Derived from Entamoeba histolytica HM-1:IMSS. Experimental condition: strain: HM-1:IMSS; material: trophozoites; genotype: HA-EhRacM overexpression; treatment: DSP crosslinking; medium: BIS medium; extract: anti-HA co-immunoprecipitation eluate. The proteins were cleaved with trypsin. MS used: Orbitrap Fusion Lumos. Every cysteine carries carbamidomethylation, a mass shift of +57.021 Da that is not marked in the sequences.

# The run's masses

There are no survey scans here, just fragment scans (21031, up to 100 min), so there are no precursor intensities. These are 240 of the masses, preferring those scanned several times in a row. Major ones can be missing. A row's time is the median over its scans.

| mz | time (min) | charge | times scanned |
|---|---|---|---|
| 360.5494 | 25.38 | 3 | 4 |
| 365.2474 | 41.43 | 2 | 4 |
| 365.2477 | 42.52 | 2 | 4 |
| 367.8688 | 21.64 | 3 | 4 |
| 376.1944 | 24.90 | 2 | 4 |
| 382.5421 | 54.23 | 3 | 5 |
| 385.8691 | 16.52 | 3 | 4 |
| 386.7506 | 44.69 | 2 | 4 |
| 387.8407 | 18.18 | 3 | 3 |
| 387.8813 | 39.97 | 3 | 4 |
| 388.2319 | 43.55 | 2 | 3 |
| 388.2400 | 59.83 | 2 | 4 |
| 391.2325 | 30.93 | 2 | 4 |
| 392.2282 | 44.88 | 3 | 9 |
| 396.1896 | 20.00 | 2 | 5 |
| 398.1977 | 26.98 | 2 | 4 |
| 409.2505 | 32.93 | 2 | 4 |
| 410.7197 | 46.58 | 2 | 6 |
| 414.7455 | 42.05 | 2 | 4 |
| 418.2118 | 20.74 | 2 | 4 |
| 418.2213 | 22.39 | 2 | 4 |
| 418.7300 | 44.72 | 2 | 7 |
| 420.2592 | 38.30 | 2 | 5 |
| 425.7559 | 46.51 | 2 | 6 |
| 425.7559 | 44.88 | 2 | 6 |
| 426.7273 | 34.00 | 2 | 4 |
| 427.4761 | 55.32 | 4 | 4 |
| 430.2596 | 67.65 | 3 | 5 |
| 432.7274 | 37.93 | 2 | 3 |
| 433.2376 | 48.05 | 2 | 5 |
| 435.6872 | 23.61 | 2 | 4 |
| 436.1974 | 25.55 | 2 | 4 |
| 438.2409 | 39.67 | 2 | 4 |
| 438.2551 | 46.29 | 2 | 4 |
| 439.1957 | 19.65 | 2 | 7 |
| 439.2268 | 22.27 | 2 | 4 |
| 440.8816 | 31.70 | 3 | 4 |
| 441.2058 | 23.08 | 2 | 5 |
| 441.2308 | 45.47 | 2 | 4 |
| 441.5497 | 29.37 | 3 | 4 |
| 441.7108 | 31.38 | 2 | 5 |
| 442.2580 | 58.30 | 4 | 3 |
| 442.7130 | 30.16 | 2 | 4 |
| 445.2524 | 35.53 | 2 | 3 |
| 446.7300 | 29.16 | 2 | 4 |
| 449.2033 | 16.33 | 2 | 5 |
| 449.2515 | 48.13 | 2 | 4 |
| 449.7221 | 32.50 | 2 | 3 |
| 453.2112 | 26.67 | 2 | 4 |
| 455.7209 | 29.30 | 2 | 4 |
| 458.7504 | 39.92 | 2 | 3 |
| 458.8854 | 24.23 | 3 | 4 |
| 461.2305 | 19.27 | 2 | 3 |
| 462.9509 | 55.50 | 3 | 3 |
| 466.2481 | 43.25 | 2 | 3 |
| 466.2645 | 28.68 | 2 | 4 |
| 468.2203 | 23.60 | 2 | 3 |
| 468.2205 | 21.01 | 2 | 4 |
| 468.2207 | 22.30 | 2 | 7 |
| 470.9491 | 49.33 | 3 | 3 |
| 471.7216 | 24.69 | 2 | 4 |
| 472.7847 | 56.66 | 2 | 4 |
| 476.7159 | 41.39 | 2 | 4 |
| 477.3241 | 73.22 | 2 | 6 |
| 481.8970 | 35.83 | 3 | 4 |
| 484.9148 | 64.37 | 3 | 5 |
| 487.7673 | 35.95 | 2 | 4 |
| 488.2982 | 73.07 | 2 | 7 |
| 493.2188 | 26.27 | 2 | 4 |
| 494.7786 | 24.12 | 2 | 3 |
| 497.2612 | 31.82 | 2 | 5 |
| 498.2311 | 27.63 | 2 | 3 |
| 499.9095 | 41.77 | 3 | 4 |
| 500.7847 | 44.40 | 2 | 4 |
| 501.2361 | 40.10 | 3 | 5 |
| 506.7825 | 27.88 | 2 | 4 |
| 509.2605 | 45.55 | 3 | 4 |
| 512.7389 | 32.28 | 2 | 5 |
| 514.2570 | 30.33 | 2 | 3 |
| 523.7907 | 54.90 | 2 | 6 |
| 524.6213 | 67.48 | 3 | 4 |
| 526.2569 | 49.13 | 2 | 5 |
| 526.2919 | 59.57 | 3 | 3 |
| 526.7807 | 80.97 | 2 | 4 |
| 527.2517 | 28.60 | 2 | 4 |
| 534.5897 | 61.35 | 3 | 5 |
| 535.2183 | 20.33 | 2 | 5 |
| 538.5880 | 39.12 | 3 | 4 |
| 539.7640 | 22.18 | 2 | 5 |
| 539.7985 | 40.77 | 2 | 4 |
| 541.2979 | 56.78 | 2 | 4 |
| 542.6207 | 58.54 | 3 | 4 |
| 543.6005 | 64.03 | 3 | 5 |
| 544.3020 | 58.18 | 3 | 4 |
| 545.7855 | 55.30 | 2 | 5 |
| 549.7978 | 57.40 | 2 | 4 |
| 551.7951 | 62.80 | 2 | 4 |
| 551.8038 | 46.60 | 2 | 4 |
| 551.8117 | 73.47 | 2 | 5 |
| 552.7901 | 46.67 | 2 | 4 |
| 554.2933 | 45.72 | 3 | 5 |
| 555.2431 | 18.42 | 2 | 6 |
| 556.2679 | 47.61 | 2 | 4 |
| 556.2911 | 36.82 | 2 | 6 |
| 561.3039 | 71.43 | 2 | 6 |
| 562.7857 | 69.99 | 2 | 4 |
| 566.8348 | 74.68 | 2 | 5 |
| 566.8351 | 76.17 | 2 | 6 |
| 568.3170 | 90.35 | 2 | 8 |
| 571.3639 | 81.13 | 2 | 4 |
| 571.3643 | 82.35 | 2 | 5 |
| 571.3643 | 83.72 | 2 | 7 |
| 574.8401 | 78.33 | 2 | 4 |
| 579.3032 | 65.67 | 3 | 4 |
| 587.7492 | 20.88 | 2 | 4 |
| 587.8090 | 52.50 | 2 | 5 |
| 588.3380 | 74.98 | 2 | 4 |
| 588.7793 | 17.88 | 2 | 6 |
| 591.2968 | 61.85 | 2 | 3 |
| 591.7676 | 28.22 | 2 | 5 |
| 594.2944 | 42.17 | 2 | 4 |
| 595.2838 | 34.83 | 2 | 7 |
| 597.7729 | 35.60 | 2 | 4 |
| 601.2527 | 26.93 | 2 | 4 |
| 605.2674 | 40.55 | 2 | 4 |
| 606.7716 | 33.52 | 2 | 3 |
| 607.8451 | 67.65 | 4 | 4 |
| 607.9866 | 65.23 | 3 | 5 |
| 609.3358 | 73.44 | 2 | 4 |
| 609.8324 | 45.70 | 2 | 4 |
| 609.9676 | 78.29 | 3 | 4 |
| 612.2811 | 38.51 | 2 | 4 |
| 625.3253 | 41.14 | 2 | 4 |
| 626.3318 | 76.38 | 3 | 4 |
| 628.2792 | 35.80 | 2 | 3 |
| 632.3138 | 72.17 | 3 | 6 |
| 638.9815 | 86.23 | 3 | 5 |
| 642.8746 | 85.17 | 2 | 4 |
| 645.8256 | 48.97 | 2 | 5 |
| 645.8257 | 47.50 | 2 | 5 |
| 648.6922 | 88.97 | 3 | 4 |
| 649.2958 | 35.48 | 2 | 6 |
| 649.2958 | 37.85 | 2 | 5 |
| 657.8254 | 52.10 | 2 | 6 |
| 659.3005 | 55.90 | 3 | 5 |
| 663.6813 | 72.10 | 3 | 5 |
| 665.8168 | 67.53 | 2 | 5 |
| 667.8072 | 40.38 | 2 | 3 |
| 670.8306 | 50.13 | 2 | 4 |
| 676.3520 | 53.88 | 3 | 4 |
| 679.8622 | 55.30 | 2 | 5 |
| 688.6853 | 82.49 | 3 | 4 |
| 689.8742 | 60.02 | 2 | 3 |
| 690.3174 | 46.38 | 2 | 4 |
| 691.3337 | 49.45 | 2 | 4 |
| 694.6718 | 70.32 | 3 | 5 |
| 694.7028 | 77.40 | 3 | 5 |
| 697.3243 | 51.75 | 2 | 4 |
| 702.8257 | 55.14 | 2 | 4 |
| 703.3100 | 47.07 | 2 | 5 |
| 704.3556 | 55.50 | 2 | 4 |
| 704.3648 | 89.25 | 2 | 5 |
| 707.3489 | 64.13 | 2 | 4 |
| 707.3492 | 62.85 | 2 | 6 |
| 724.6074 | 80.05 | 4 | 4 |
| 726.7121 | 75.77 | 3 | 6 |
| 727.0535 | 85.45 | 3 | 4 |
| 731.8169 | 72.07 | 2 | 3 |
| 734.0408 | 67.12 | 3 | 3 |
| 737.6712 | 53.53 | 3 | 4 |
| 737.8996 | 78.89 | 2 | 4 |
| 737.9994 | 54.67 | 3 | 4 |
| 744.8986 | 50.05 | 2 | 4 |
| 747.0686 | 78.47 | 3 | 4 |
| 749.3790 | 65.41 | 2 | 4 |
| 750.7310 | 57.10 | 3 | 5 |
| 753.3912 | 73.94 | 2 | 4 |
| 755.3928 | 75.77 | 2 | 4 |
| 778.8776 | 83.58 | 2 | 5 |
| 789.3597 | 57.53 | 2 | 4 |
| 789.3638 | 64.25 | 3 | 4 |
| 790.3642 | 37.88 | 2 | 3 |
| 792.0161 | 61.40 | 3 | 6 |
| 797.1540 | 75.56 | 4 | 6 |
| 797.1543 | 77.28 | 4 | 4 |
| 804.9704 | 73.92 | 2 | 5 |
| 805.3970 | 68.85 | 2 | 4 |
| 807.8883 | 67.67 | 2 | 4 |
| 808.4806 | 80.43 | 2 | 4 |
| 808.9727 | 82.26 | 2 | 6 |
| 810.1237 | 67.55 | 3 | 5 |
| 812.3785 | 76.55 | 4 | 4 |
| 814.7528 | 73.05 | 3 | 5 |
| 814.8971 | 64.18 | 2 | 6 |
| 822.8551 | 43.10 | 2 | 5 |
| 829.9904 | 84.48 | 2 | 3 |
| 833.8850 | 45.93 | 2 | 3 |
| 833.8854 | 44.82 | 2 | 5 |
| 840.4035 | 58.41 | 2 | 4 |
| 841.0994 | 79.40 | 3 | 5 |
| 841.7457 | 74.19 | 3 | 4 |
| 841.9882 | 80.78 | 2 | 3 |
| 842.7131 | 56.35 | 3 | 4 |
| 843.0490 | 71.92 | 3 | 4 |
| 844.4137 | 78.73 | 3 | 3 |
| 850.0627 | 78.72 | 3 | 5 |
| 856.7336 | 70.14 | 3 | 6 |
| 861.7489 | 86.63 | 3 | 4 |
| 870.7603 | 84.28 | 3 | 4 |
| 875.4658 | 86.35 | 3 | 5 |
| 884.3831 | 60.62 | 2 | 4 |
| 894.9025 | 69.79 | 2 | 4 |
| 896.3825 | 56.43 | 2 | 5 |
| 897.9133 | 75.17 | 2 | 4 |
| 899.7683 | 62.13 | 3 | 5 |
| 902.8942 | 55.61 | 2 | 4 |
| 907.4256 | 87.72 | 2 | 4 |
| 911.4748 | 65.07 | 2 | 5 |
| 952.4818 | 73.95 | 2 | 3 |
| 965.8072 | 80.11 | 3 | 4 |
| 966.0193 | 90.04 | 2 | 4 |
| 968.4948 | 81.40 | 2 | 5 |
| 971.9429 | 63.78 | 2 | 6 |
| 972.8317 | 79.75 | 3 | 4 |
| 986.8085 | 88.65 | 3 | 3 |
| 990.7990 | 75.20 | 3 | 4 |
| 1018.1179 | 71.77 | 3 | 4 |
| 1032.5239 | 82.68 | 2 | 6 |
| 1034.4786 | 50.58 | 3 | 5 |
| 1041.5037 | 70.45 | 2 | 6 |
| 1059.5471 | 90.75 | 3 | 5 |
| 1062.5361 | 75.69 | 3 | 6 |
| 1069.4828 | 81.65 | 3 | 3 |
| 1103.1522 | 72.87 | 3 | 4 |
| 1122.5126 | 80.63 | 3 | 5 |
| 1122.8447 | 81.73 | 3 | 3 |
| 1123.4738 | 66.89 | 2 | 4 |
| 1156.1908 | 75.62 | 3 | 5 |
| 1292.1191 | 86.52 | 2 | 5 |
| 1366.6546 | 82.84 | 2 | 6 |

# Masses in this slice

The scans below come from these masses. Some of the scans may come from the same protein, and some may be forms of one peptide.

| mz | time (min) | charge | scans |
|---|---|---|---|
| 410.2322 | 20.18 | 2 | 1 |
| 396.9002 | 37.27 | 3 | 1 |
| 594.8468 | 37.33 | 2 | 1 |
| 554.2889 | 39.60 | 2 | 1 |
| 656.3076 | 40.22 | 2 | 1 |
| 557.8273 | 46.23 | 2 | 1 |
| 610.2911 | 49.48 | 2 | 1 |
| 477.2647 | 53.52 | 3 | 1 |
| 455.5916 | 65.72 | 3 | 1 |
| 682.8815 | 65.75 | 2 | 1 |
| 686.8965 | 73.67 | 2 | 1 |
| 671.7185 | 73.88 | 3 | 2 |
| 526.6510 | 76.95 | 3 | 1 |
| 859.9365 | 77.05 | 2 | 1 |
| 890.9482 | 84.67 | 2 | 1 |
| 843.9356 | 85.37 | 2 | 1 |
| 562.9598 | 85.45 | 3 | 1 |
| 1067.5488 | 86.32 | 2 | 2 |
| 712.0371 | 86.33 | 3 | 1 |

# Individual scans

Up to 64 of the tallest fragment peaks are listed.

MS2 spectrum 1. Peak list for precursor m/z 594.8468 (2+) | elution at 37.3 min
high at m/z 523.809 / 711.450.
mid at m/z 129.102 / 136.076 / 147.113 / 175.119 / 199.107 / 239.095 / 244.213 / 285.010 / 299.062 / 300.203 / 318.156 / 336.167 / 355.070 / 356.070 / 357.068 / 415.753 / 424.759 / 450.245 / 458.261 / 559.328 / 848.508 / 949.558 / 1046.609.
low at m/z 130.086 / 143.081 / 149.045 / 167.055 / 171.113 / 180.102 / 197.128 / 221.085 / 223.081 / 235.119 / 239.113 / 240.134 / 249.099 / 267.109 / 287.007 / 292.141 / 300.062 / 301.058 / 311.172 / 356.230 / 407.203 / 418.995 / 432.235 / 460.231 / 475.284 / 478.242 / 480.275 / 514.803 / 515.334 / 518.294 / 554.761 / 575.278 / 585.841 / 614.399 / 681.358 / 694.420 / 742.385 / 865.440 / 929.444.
Ions assigned:
y1 +R	175.119
y4 +NII	515.334
y5 +V	614.399
y6 +P	711.450
y6 2+	356.230
y7 +H	848.508
y7 2+	424.759
y8 +T	949.558
y8 2+	475.284
y9 +P	1046.609
y9 2+	523.809
y10 2+ +A	559.328
b2 +AA	143.081
b3 +P	240.134
b5 +TH	478.242
y6-NH3	694.420
y9-H2O 2+	514.803
b5-H2O	460.231
a5	450.245
p-H2O 2+	585.841
internal PT-CO	171.113
internal PV	197.128
internal PT	199.107
internal HP	235.119
internal TH	239.113
internal PVN	311.172
internal PTH-H2O	318.156
internal PTH	336.167
internal APTH	407.203
Proposed peptide: AAPTHPVNIIR
ID confidence: high

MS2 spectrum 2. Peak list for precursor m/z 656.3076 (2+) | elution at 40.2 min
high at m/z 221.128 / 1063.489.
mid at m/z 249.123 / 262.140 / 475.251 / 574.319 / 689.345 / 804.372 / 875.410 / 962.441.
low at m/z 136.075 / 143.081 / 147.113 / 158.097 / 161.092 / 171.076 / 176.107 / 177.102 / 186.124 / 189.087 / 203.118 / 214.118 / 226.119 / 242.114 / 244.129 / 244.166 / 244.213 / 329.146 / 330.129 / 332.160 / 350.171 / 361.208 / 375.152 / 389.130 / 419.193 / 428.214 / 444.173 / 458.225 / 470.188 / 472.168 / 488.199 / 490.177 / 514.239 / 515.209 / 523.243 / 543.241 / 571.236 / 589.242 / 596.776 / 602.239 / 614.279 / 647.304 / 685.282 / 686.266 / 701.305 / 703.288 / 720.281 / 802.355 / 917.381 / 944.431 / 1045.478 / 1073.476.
Ions assigned:
y1 +K	147.113
y2 +D	262.140
y3 +V	361.208
y4 +N	475.251
y5 +V	574.319
y6 +D	689.345
y7 +D	804.372
y8 +A	875.410
y9 +S	962.441
y10 +T	1063.489
b2 +TF	249.123
b3 +T	350.171
y2-H2O	244.129
y4-NH3	458.225
y9-H2O	944.431
y10-H2O	1045.478
y10-H2O 2+	523.243
y11-H2O 2+	596.776
b3-H2O	332.160
b4-H2O	419.193
b7-H2O	720.281
a2	221.128
p-H2O 2+	647.304
internal TS-CO	161.092
internal TS-H2O	171.076
internal VN-CO	186.124
internal TS	189.087
internal VN	214.118
internal DVN	329.146
internal DDV	330.129
internal TSAD	375.152
internal SADD	389.130
internal DVNV	428.214
internal DDVN	444.173
Proposed peptide: TFTSADDVNVDK
ID confidence: high

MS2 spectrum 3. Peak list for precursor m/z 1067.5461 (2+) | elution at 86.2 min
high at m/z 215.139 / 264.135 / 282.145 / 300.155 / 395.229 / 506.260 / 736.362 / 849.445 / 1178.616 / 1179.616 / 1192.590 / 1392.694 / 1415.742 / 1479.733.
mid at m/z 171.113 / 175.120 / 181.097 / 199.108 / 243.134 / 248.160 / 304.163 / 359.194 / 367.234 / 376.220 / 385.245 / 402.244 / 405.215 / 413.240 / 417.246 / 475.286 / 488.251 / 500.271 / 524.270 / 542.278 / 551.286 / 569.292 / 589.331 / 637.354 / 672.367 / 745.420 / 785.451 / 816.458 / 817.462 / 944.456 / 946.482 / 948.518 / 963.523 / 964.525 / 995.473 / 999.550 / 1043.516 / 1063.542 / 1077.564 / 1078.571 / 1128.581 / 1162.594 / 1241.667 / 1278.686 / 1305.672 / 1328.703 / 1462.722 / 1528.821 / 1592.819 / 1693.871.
Ions assigned:
y2 +TK	248.160
y3 +Q	376.220
y4 +V	475.286
y5 +N	589.331
y6 +M(ox)	736.362
y7 +L	849.445
y8 +V	948.518
y9 +D	1063.542
y10 +E	1192.590
y11 +L	1305.672
y12 +S	1392.694
y13 +S	1479.733
y14 +I	1592.819
y15 +T	1693.871
y17 2+ +PT	946.482
b2 +EL	243.134
b5 +PTT	542.278
y3-NH3	359.194
y6-CH4SO	672.367
y7-CH4SO	785.451
y9-CH4SO	999.550
y10-CH4SO	1128.581
y11-CH4SO	1241.667
y12-CH4SO	1328.703
y13-CH4SO	1415.742
y13-NH3	1462.722
y14-CH4SO	1528.821
b5-H2O	524.270
b6-H2O	637.354
a2	215.139
internal PTT-H2O	282.145
internal PTT	300.155
internal LPTT	413.240
internal PTTIS	500.271
Proposed peptide: ELPTTISSLEDVLM(ox)NVQTK
ID confidence: fairly high

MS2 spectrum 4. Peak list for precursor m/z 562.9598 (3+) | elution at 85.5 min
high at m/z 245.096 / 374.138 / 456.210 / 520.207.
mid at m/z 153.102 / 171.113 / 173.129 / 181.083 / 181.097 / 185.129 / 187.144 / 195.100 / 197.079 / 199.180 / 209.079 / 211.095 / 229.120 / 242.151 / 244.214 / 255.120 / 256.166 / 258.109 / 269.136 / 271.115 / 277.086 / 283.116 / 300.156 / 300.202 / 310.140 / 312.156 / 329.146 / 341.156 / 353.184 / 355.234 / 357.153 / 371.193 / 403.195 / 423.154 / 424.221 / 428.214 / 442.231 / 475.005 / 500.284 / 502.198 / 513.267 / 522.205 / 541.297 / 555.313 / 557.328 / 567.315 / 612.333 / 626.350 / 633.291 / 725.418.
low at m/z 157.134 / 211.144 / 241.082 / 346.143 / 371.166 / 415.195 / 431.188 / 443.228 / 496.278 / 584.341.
Ions assigned:
y3 +M(ox)EQ	423.154
y4 +P	520.207
y5 +I	633.291
b2 +VA	171.113
b3 +A	242.151
b5 +DA	428.214
b6 +L	541.297
b7 +A	612.333
b8 +I	725.418
y2-H2O	258.109
y4-CH4SO	456.210
y4-H2O	502.198
b2-H2O	153.102
a7	584.341
internal ALA	256.166
internal DAL	300.156
internal AADA	329.146
internal ADAL	371.193
internal PM(ox)E	374.138
Proposed peptide: VAADALAILDTIPM(ox)EQ
ID confidence: high

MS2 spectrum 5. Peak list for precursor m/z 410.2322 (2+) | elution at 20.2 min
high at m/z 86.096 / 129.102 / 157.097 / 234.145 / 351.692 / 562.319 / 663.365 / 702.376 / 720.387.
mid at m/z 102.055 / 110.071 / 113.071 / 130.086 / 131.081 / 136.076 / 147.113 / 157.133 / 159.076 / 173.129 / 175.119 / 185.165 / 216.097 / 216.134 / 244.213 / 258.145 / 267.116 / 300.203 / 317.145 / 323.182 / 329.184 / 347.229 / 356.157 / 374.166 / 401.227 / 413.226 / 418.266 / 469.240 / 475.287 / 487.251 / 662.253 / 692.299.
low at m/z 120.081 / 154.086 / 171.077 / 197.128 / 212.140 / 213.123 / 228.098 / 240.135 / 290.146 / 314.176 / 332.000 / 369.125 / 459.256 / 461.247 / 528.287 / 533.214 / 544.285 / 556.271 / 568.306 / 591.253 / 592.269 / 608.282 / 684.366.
Ions assigned:
y1 +K	147.113
y2 +S	234.145
y3 +I	347.229
y4 +A	418.266
y5 +G	475.287
y6 +S	562.319
y7 +T	663.365
y8 +G	720.387
b2 +VG	157.097
b3 +T	258.145
y1-NH3	130.086
y2-H2O	216.134
y7-H2O 2+	323.182
y8-H2O	702.376
y8-H2O 2+	351.692
b3-H2O	240.135
b7-H2O	568.306
a2	129.102
p-H2O 2+	401.227
internal GT-CO	131.081
internal GT	159.076
internal SGA	216.097
internal TSGA	317.145
internal SGAI	329.184
immonium L/I	86.096
Proposed peptide: VGTSGAISK
ID confidence: high

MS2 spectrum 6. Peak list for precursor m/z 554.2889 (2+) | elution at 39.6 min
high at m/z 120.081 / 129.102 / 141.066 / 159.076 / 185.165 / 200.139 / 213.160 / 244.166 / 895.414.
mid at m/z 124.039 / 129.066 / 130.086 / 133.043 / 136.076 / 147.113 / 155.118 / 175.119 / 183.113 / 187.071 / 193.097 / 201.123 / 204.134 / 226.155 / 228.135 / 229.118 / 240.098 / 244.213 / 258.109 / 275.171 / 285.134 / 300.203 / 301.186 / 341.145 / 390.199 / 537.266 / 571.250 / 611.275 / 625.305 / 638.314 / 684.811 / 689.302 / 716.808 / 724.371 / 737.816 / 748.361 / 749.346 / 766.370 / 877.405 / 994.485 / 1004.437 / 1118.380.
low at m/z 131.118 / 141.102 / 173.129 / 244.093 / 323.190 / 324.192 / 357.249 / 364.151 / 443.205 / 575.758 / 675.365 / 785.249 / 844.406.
Ions assigned:
y1 +K	147.113
y2 +G	204.134
y3 +A	275.171
y4 +D	390.199
y5 +F	537.266
y6 +T	638.314
y7 +Q	766.370
y8 +E	895.414
y9 +V	994.485
b2 +LV	213.160
y1-H2O	129.102
y1-NH3	130.086
y7-H2O	748.361
y7-NH3	749.346
y8-H2O	877.405
b3-H2O	324.192
a2	185.165
internal AG	129.066
internal DA-CO	159.076
internal DA	187.071
internal VE-CO	201.123
internal VE	229.118
internal EQ-H2O	240.098
internal DAG	244.093
internal EQ	258.109
internal TFD	364.151
immonium F	120.081
Proposed peptide: LVEQTFDAGK
ID confidence: high

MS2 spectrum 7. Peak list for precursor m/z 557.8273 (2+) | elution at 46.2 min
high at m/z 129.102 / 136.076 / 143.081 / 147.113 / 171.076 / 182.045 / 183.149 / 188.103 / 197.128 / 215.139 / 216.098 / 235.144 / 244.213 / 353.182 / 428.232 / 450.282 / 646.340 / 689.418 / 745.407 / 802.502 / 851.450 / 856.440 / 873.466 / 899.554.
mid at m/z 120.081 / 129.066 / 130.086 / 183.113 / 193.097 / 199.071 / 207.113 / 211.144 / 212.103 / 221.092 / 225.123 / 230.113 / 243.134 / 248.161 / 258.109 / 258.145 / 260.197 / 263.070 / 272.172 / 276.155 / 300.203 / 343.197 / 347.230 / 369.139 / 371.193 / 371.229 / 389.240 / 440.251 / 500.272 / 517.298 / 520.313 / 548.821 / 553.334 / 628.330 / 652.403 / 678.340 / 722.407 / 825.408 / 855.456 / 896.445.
Ions assigned:
y1 +K	147.113
y2 +T	248.161
y3 +V	347.230
y7	689.418
y8 +I	802.502
y9 +P	899.554
y9 2+	450.282
b2 +NT	216.098
y1-H2O	129.102
y1-NH3	130.086
b2-NH3	199.071
a2	188.103
p-H2O 2+	548.821
internal GTA-H2O	212.103
internal GTA	230.113
internal IGTA	343.197
internal PIGTA	440.251
internal PIGTAI	553.334
Proposed peptide: NTPIGTAIVTK
ID confidence: high

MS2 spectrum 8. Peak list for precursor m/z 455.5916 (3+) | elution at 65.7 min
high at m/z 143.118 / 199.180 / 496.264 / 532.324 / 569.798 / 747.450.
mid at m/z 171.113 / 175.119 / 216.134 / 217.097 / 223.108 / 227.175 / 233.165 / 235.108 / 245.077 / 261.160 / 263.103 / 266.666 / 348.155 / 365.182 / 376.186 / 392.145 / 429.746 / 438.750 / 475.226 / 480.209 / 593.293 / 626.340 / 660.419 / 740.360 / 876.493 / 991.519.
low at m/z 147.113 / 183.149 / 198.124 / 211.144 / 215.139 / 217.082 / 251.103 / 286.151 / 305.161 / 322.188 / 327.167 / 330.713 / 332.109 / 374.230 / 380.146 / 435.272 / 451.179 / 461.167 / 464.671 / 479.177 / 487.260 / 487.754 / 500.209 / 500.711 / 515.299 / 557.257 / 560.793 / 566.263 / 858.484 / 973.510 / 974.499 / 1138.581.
Ions assigned:
y1 +R	175.119
y2 +F	322.188
y3 +I	435.272
y4 +P	532.324
y4 2+	266.666
y5 +K	660.419
y5 2+	330.713
y6 +S	747.450
y6 2+	374.230
y7 +E	876.493
y7 2+	438.750
y8 +D	991.519
y8 2+	496.264
y9 +F	1138.581
y9 2+	569.798
y10 2+ +L	626.340
b2 +LL	227.175
y2-NH3	305.161
y4-NH3	515.299
y7-H2O	858.484
y7-H2O 2+	429.746
y8-H2O	973.510
y8-NH3	974.499
y8-H2O 2+	487.260
y8-NH3 2+	487.754
y9-H2O 2+	560.793
a2	199.180
internal PI-CO	183.149
internal SK-H2O	198.124
internal PI	211.144
internal SK	216.134
internal ES	217.082
internal LF-CO	233.165
internal FD-CO	235.108
internal DE	245.077
internal LF	261.160
internal FD	263.103
internal DES	332.109
internal LFD	376.186
internal FDE	392.145
internal FDES	479.177
Proposed peptide: LLFDESKPIFR
ID confidence: high

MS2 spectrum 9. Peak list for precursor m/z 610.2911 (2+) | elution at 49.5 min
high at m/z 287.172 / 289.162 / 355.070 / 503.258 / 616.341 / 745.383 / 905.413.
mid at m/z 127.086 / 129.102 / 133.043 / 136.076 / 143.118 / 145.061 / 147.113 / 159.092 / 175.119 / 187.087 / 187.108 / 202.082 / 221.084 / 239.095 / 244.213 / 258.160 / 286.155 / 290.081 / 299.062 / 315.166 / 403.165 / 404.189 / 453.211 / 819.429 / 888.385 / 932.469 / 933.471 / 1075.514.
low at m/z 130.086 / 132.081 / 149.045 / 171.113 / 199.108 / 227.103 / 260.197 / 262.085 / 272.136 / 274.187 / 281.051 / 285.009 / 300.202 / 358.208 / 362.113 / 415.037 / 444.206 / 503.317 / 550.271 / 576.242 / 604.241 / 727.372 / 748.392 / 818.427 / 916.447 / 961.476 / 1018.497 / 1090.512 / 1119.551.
Ions assigned:
y1 +R	175.119
y2 +N	289.162
y3 +D	404.189
y4 +V	503.258
y5 +I	616.341
y6 +E	745.383
y7 +C	905.413
y7 2+	453.211
y8 +I	1018.497
y9 +G	1075.514
b2 +SG	145.061
b3 +G	202.082
b4 +I	315.166
b6 +CE	604.241
y2-NH3	272.136
y6-H2O	727.372
y7-NH3	888.385
y7-H2O 2+	444.206
a4	287.172
a6	576.242
internal GI-CO	143.118
internal GI	171.113
internal CE-CO	262.085
internal CE	290.081
internal ICE	403.165
immonium C(cam)	133.043
Proposed peptide: SGGICEIVDNR
ID confidence: high

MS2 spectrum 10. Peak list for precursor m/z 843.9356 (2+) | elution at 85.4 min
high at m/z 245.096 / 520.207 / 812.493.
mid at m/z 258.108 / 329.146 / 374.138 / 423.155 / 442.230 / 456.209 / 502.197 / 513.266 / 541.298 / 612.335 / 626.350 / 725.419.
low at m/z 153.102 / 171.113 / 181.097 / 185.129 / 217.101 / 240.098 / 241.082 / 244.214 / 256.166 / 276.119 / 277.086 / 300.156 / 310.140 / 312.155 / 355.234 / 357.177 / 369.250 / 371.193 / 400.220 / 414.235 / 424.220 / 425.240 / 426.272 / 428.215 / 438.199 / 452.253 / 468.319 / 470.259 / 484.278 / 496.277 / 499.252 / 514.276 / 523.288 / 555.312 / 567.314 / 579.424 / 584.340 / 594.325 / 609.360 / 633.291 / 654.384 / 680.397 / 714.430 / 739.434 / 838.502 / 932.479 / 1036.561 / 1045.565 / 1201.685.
The same neutral mass as scan 4, at another charge and at about the same time. Recurring here: that scan's b2, b5, b6, b7, b8, y3, y4 and y5.
Ions assigned:
y2 +EQ	276.119
y3 +M(ox)	423.155
y4 +P	520.207
y5 +I	633.291
b2 +VA	171.113
b4 +AD	357.177
b5 +A	428.215
b6 +L	541.298
b7 +A	612.335
b8 +I	725.419
b9 +L	838.502
y2-H2O	258.108
y4-CH4SO	456.209
y4-H2O	502.197
b2-H2O	153.102
b6-H2O	523.288
b7-H2O	594.325
b11-H2O	1036.561
a5	400.220
a7	584.340
internal AL	185.129
internal PM(ox)-CO	217.101
internal PM(ox)	245.096
internal ALA	256.166
internal M(ox)E	277.086
internal DAL	300.156
internal AADA	329.146
internal ALAI	369.250
internal ADAL	371.193
internal PM(ox)E	374.138
Proposed peptide: VAADALAILDTIPM(ox)EQ
ID confidence: high

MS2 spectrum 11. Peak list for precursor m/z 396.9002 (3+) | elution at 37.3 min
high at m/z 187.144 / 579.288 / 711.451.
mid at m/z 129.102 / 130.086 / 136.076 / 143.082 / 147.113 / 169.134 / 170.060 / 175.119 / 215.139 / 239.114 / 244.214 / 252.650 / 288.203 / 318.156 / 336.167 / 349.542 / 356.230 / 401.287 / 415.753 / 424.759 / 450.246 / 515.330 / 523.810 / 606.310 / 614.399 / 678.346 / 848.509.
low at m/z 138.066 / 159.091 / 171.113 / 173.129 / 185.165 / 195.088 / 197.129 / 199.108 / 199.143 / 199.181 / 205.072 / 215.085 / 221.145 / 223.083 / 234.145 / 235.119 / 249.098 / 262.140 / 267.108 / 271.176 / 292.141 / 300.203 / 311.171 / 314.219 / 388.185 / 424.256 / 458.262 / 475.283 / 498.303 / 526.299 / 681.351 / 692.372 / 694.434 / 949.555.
The same neutral mass as scan 1, at another charge and at about the same time. Recurring here: that scan's y5, y6, y6 2+, y7, y7 2+, y8, y8 2+ and y9 2+.
Ions assigned:
y1 +R	175.119
y2 +I	288.203
y3 +I	401.287
y4 +N	515.330
y5 +V	614.399
y6 +P	711.451
y6 2+	356.230
y7 +H	848.509
y7 2+	424.759
y8 +T	949.555
y8 2+	475.283
y9 2+ +P	523.810
y9 3+	349.542
b2 +AA	143.082
y2-NH3	271.176
y4-NH3	498.303
internal PV-CO	169.134
internal PT-CO	171.113
internal PV	197.129
internal PT	199.108
internal HP	235.119
internal TH	239.114
internal PVN	311.171
internal PTH-H2O	318.156
internal PTH	336.167
internal PVNI	424.256
Proposed peptide: AAPTHPVNIIR
ID confidence: high

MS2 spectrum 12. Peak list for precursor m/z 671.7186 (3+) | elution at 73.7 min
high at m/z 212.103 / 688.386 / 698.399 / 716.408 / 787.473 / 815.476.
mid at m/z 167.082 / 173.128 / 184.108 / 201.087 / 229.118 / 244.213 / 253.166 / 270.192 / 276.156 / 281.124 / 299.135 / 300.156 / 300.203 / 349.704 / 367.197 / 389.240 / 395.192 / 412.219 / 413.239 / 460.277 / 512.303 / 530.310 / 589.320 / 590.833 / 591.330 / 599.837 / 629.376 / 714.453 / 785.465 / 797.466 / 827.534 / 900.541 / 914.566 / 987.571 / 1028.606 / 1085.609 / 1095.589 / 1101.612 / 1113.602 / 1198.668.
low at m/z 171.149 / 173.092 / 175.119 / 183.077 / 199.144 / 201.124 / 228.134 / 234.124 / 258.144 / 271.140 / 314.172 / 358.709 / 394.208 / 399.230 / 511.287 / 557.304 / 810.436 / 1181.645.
Ions assigned:
y2 +EK	276.156
y3 +L	389.240
y4 +A	460.277
y5 +E	589.320
y6 +V	688.386
y8 +LV	900.541
y9 +S	987.571
y10 +N	1101.612
y11 +P	1198.668
y11 2+	599.837
b2 +IR	270.192
b4 +PY	530.310
b5 +V	629.376
b6 +S	716.408
b6 2+	358.709
b7 +V	815.476
b10 +PNS	1113.602
b10 2+	557.304
y2-H2O	258.144
y11-NH3	1181.645
y11-H2O 2+	590.833
y11-NH3 2+	591.330
b2-NH3	253.166
b3-H2O 2+	175.119
b4-H2O	512.303
b6-H2O	698.399
b6-H2O 2+	349.704
b7-H2O	797.466
b10-H2O	1095.589
a10	1085.609
internal VV-CO	171.149
internal EA-CO	173.092
internal SL-CO	173.128
internal EA-H2O	183.077
internal PN-CO	184.108
internal VV	199.144
internal EA	201.087
internal SL	201.124
internal PN	212.103
internal VE	229.118
internal PNS-H2O	281.124
internal PNS	299.135
internal VEA	300.156
internal EAL	314.172
internal PNSL	412.219
internal VEAL	413.239
internal PNSLV	511.287
Proposed peptide: IRPYVSVPNSLVVEALEK
ID confidence: high

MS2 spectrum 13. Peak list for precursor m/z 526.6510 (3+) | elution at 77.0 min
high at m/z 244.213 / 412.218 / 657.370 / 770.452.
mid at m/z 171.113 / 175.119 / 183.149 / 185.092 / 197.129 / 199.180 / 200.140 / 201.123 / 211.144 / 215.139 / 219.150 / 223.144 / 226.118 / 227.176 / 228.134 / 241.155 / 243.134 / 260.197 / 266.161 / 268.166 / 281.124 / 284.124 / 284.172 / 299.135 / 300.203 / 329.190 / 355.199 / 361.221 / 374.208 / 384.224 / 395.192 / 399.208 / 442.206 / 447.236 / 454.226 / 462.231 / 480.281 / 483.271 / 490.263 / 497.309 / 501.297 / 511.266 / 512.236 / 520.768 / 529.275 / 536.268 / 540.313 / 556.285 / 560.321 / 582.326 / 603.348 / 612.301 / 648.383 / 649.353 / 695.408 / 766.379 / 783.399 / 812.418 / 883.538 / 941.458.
Ions assigned:
y2 +HK	284.172
y3 +Y	447.236
y4 +L	560.321
y5 +P	657.370
y5 2+	329.190
y6 +I	770.452
y7 +I	883.538
b2 +LG	171.113
b6	582.326
b7 +L	695.408
y2-H2O	266.161
internal GIP	268.166
internal PSN-H2O	281.124
internal PSN	299.135
internal GIPS	355.199
internal PLY	374.208
internal IPSN	412.218
internal PLYH	511.266
Proposed peptide: LGIPSNLIIPLYHK
ID confidence: high

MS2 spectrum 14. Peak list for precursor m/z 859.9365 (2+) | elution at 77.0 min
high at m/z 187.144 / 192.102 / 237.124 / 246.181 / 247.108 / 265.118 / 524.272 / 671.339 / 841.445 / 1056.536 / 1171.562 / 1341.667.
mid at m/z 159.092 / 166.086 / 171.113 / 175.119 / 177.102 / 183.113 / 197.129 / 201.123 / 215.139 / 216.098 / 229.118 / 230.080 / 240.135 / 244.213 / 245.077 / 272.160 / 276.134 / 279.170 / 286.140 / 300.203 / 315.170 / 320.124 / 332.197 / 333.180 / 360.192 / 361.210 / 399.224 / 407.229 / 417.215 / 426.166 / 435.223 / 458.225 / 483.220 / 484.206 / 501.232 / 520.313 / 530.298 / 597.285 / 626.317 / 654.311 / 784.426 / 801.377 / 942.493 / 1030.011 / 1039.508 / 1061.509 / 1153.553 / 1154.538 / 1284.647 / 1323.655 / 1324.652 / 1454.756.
Ions assigned:
y2 +VK	246.181
y3 +D	361.210
y4 +Y	524.272
y5 +F	671.339
y6 +L	784.426
y7 +G	841.445
y8 +T	942.493
y9 +N	1056.536
y10 +D	1171.562
y11 +L	1284.647
y12 +G	1341.667
y13 +I	1454.756
b2 +YT	265.118
b4 +IG	435.223
y5-NH3	654.311
y9-NH3	1039.508
y10-H2O	1153.553
y10-NH3	1154.538
y12-H2O	1323.655
y12-NH3	1324.652
b2-H2O	247.108
b3-H2O	360.192
b4-H2O	417.215
b5-H2O	530.298
a2	237.124
a4	407.229
internal IG	171.113
internal TI-CO	187.144
internal TI-H2O	197.129
internal LD-CO	201.123
internal TI	215.139
internal NT	216.098
internal LD	229.118
internal TIG	272.160
internal GLD	286.140
internal IGLD	399.224
internal FYD	426.166
Proposed peptide: YTIGLDNTGLFYDVK
ID confidence: high

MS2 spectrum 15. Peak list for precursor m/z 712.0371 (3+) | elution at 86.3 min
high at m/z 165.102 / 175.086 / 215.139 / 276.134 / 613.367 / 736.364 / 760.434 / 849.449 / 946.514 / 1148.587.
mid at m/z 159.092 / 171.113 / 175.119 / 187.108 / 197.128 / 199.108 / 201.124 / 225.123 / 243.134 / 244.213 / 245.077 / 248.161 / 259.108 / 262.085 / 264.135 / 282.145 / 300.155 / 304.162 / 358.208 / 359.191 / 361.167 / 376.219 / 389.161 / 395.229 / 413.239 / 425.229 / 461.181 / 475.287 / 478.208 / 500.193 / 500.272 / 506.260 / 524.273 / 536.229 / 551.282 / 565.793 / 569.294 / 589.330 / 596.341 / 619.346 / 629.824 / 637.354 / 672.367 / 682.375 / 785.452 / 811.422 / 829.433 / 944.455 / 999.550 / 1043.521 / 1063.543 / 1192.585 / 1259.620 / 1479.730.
Same neutral mass as scan 3, in a different charge state and at about the same time. The peaks in common include that scan's y3, y4, y5, y6, y7, y9, y10 and y13.
Ions assigned:
y2 +TK	248.161
y3 +Q	376.219
y4 +V	475.287
y5 +N	589.330
y6 +M(ox)	736.364
y7 +L	849.449
y7 2+	425.229
y9 +DV	1063.543
y10 +E	1192.585
y13 +SSL	1479.730
b2 +EL	243.134
b8	829.433
y3-H2O	358.208
y3-NH3	359.191
y6-CH4SO	672.367
y7-CH4SO	785.452
y9-CH4SO	999.550
b2-H2O	225.123
b5-H2O	524.273
b6-H2O	637.354
b8-H2O	811.422
a2	215.139
internal PTT-H2O	282.145
internal PTT	300.155
internal LPTT	413.239
internal PTTIS	500.272
Proposed peptide: ELPTTISSLEDVLM(ox)NVQTK
ID confidence: high

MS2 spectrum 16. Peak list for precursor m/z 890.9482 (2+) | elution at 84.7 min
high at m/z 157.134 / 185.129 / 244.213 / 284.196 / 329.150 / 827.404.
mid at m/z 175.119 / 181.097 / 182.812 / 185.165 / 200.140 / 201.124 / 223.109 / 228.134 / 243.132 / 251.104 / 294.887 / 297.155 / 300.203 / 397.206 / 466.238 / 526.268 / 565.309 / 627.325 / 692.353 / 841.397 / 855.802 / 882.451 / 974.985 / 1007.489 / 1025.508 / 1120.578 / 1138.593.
Ions assigned:
y2 +YF	329.150
b2 +SL	201.124
b4 +QH	466.238
b5 +V	565.309
b7 +FD	827.404
b9 +PT	1025.508
b10 +I	1138.593
b9-H2O	1007.489
b10-H2O	1120.578
Proposed peptide: SLQHVFDPTINLSYF
ID confidence: high

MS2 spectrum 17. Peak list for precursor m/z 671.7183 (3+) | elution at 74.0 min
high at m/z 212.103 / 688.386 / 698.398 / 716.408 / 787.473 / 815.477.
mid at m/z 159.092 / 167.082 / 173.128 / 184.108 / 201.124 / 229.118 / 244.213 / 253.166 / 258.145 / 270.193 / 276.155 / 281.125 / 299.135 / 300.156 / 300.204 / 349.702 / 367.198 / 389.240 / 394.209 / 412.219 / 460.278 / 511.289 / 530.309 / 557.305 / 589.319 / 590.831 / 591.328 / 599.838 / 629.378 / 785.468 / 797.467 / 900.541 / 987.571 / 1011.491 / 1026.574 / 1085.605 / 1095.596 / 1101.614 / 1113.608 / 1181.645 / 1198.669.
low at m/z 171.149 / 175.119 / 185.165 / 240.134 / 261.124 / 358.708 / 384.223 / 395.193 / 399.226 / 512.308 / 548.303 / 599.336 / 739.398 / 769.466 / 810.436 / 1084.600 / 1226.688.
Same precursor as scan 12 and at about the same time. The peaks in common include that scan's y4, y5, y6, y8, y9, y10, y11 and y11 2+.
Ions assigned:
y2 +EK	276.155
y3 +L	389.240
y4 +A	460.278
y5 +E	589.319
y6 +V	688.386
y8 +LV	900.541
y9 +S	987.571
y10 +N	1101.614
y11 +P	1198.669
y11 2+	599.838
b2 +IR	270.193
b4 +PY	530.309
b5 +V	629.378
b6 +S	716.408
b6 2+	358.708
b7 +V	815.477
b9 +PN	1026.574
b10 +S	1113.608
b10 2+	557.305
b11 +L	1226.688
y2-H2O	258.145
y11-NH3	1181.645
y11-H2O 2+	590.831
y11-NH3 2+	591.328
b2-NH3	253.166
b3-H2O 2+	175.119
b6-H2O	698.398
b6-H2O 2+	349.702
b7-H2O	797.467
b10-H2O	1095.596
b10-H2O 2+	548.303
a10	1085.605
internal SL-CO	173.128
internal PN-CO	184.108
internal SL	201.124
internal PN	212.103
internal VE	229.118
internal PY	261.124
internal PNS-H2O	281.125
internal PNS	299.135
internal VEA	300.156
internal VVEA	399.226
internal PNSL	412.219
internal PNSLV	511.289
Proposed peptide: IRPYVSVPNSLVVEALEK
ID confidence: high

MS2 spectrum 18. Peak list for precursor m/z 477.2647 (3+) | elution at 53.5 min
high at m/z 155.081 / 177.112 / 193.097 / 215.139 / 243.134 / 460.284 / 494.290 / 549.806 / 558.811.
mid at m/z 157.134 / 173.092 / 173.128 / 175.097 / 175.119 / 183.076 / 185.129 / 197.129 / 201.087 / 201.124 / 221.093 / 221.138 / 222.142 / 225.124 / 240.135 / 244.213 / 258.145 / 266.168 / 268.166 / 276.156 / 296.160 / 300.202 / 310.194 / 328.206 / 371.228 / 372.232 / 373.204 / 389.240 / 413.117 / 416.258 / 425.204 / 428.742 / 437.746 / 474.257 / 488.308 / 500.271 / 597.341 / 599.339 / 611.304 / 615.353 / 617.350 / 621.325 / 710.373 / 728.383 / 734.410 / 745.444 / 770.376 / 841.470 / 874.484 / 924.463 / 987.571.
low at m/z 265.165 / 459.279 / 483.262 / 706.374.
Ions assigned:
y2 +EK	276.156
y3 +I	389.240
y4 +V	488.308
y5 +E	617.350
y6 +K	745.444
y7 +E	874.484
y7 2+	437.746
y8 +L	987.571
y8 2+	494.290
y9 2+ +E	558.811
y10 2+ +L	615.353
b2 +EA	201.087
y2-H2O	258.145
y3-H2O	371.228
y5-H2O	599.339
y7-H2O 2+	428.742
y9-H2O 2+	549.806
b2-H2O	183.076
b3-H2O	296.160
b4-H2O	425.204
b8-H2O	924.463
a2	173.092
internal ELEK	500.271
Proposed peptide: EALELEKEVIEK
ID confidence: high

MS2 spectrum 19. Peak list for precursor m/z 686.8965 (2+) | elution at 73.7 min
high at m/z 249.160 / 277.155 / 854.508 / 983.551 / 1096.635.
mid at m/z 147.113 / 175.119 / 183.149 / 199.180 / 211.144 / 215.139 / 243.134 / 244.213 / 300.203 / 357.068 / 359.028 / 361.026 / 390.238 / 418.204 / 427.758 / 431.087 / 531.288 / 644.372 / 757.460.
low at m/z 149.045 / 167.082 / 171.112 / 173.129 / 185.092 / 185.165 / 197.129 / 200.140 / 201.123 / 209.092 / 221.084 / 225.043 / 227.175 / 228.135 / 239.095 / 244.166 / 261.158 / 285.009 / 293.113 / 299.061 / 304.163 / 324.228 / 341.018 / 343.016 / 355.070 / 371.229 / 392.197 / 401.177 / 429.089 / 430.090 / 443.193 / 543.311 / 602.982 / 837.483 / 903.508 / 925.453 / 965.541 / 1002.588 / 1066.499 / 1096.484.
Ions assigned:
y1 +R	175.119
y2 +E	304.163
y3 +N	418.204
y4 +I	531.288
y5 +L	644.372
y6 +L	757.460
y7 +P	854.508
y7 2+	427.758
y8 +E	983.551
y9 +I	1096.635
b2 +YI	277.155
b3 +I	390.238
y3-NH3	401.177
y7-NH3	837.483
y8-H2O	965.541
a2	249.160
internal PL-CO	183.149
internal II-CO	199.180
internal IN-CO	200.140
internal PL	211.144
internal IE-CO	215.139
internal II	227.175
internal IN	228.135
internal IE	243.134
internal PLL	324.228
Proposed peptide: YIIEPLLINER
ID confidence: high

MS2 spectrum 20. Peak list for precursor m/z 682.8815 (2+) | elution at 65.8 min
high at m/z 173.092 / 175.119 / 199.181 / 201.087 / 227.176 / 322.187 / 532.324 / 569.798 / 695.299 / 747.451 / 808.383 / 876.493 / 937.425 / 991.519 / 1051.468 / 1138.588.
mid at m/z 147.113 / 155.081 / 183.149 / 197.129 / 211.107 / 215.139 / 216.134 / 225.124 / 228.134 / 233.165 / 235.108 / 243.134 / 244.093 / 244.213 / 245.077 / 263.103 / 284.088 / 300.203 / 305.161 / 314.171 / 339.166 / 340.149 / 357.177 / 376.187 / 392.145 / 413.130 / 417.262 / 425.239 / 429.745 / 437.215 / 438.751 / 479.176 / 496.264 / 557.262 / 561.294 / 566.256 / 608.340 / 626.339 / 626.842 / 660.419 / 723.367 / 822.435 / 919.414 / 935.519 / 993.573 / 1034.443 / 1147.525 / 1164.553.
Same neutral mass as scan 8, in a different charge state and at about the same time. The peaks in common include that scan's y6, y7, y7 2+, y8, y8 2+, y9, y9 2+ and y10 2+.
Ions assigned:
y1 +R	175.119
y2 +F	322.187
y4 +PI	532.324
y5 +K	660.419
y6 +S	747.451
y7 +E	876.493
y7 2+	438.751
y8 +D	991.519
y8 2+	496.264
y9 +F	1138.588
y9 2+	569.798
y10 2+ +L	626.339
b2 +LL	227.176
y2-NH3	305.161
y3-H2O	417.262
y7-H2O 2+	429.745
a2	199.181
internal SK	216.134
internal FD-CO	235.108
internal DE	245.077
internal FD	263.103
internal LFD	376.187
internal FDE	392.145
internal FDES	479.176
y10 2+ isotope	626.842
Proposed peptide: LLFDESKPIFR
ID confidence: high
Probably mixed in: AELNELEEDFR (2+), giving b2 201.087, b3 314.171, y3 437.215, y4 566.256, y5 695.299, y6 808.383, y7 937.425, y8 1051.468, y9 1164.553

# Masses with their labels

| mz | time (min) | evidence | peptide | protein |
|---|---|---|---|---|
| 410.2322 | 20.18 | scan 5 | VGTSGAISK | Purine nucleoside phosphorylase, putative (C4M2Y7) |
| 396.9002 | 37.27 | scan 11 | AAPTHPVNIIR | Purine nucleoside phosphorylase, putative (C4M2Y7) |
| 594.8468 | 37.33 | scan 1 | AAPTHPVNIIR | Purine nucleoside phosphorylase, putative (C4M2Y7) |
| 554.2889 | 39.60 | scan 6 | LVEQTFDAGK | Tubulin--tyrosine ligase-like protein 12 SET-like domain-containing protein (C4M2T0) |
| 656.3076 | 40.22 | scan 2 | TFTSADDVNVDK | Purine nucleoside phosphorylase, putative (C4M2Y7) |
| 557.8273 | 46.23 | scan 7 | NTPIGTAIVTK | Purine nucleoside phosphorylase, putative (C4M2Y7) |
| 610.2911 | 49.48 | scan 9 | SGGICEIVDNR | Purine nucleoside phosphorylase, putative (C4M2Y7) |
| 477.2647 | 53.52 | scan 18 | EALELEKEVIEK | Purine nucleoside phosphorylase, putative (C4M2Y7) |
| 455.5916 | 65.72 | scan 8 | LLFDESKPIFR | Purine nucleoside phosphorylase, putative (C4M2Y7) |
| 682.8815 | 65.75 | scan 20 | LLFDESKPIFR | Purine nucleoside phosphorylase, putative (C4M2Y7) |
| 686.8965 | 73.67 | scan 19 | YIIEPLLINER | Tubulin--tyrosine ligase-like protein 12 SET-like domain-containing protein (C4M2T0) |
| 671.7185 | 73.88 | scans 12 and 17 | IRPYVSVPNSLVVEALEK | Purine nucleoside phosphorylase, putative (C4M2Y7) |
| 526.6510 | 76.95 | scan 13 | LGIPSNLIIPLYHK | Tubulin--tyrosine ligase-like protein 12 SET-like domain-containing protein (C4M2T0) |
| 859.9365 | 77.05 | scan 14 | YTIGLDNTGLFYDVK | Purine nucleoside phosphorylase, putative (C4M2Y7) |
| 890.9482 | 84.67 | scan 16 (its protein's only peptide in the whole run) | SLQHVFDPTINLSYF | F-box domain-containing protein (C4LUY5) (rests on one peptide) |
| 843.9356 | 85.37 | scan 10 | VAADALAILDTIPM(ox)EQ | Purine nucleoside phosphorylase, putative (C4M2Y7) |
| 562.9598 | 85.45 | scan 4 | VAADALAILDTIPM(ox)EQ | Purine nucleoside phosphorylase, putative (C4M2Y7) |
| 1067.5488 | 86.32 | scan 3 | ELPTTISSLEDVLM(ox)NVQTK | Purine nucleoside phosphorylase, putative (C4M2Y7) |
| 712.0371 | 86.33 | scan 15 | ELPTTISSLEDVLM(ox)NVQTK | Purine nucleoside phosphorylase, putative (C4M2Y7) |

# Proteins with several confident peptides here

- Scans 1, 2, 3, 4, 5, 7, 8, 9, 10, 11, 12, 14, 15, 17, 18 and 20: 11 peptides of Purine nucleoside phosphorylase, putative (EHI_048740, C4M2Y7). These scans cover residues 45-55, 108-153, 158-169, 184-201, 232-250, 276-286, 290-301 and 305-320 of its 320 residues.
- Scans 6, 13 and 19: 3 peptides of Tubulin--tyrosine ligase-like protein 12 SET-like domain-containing protein (EHI_076890, C4M2T0). These scans cover residues 22-45 and 416-426 of its 593 residues.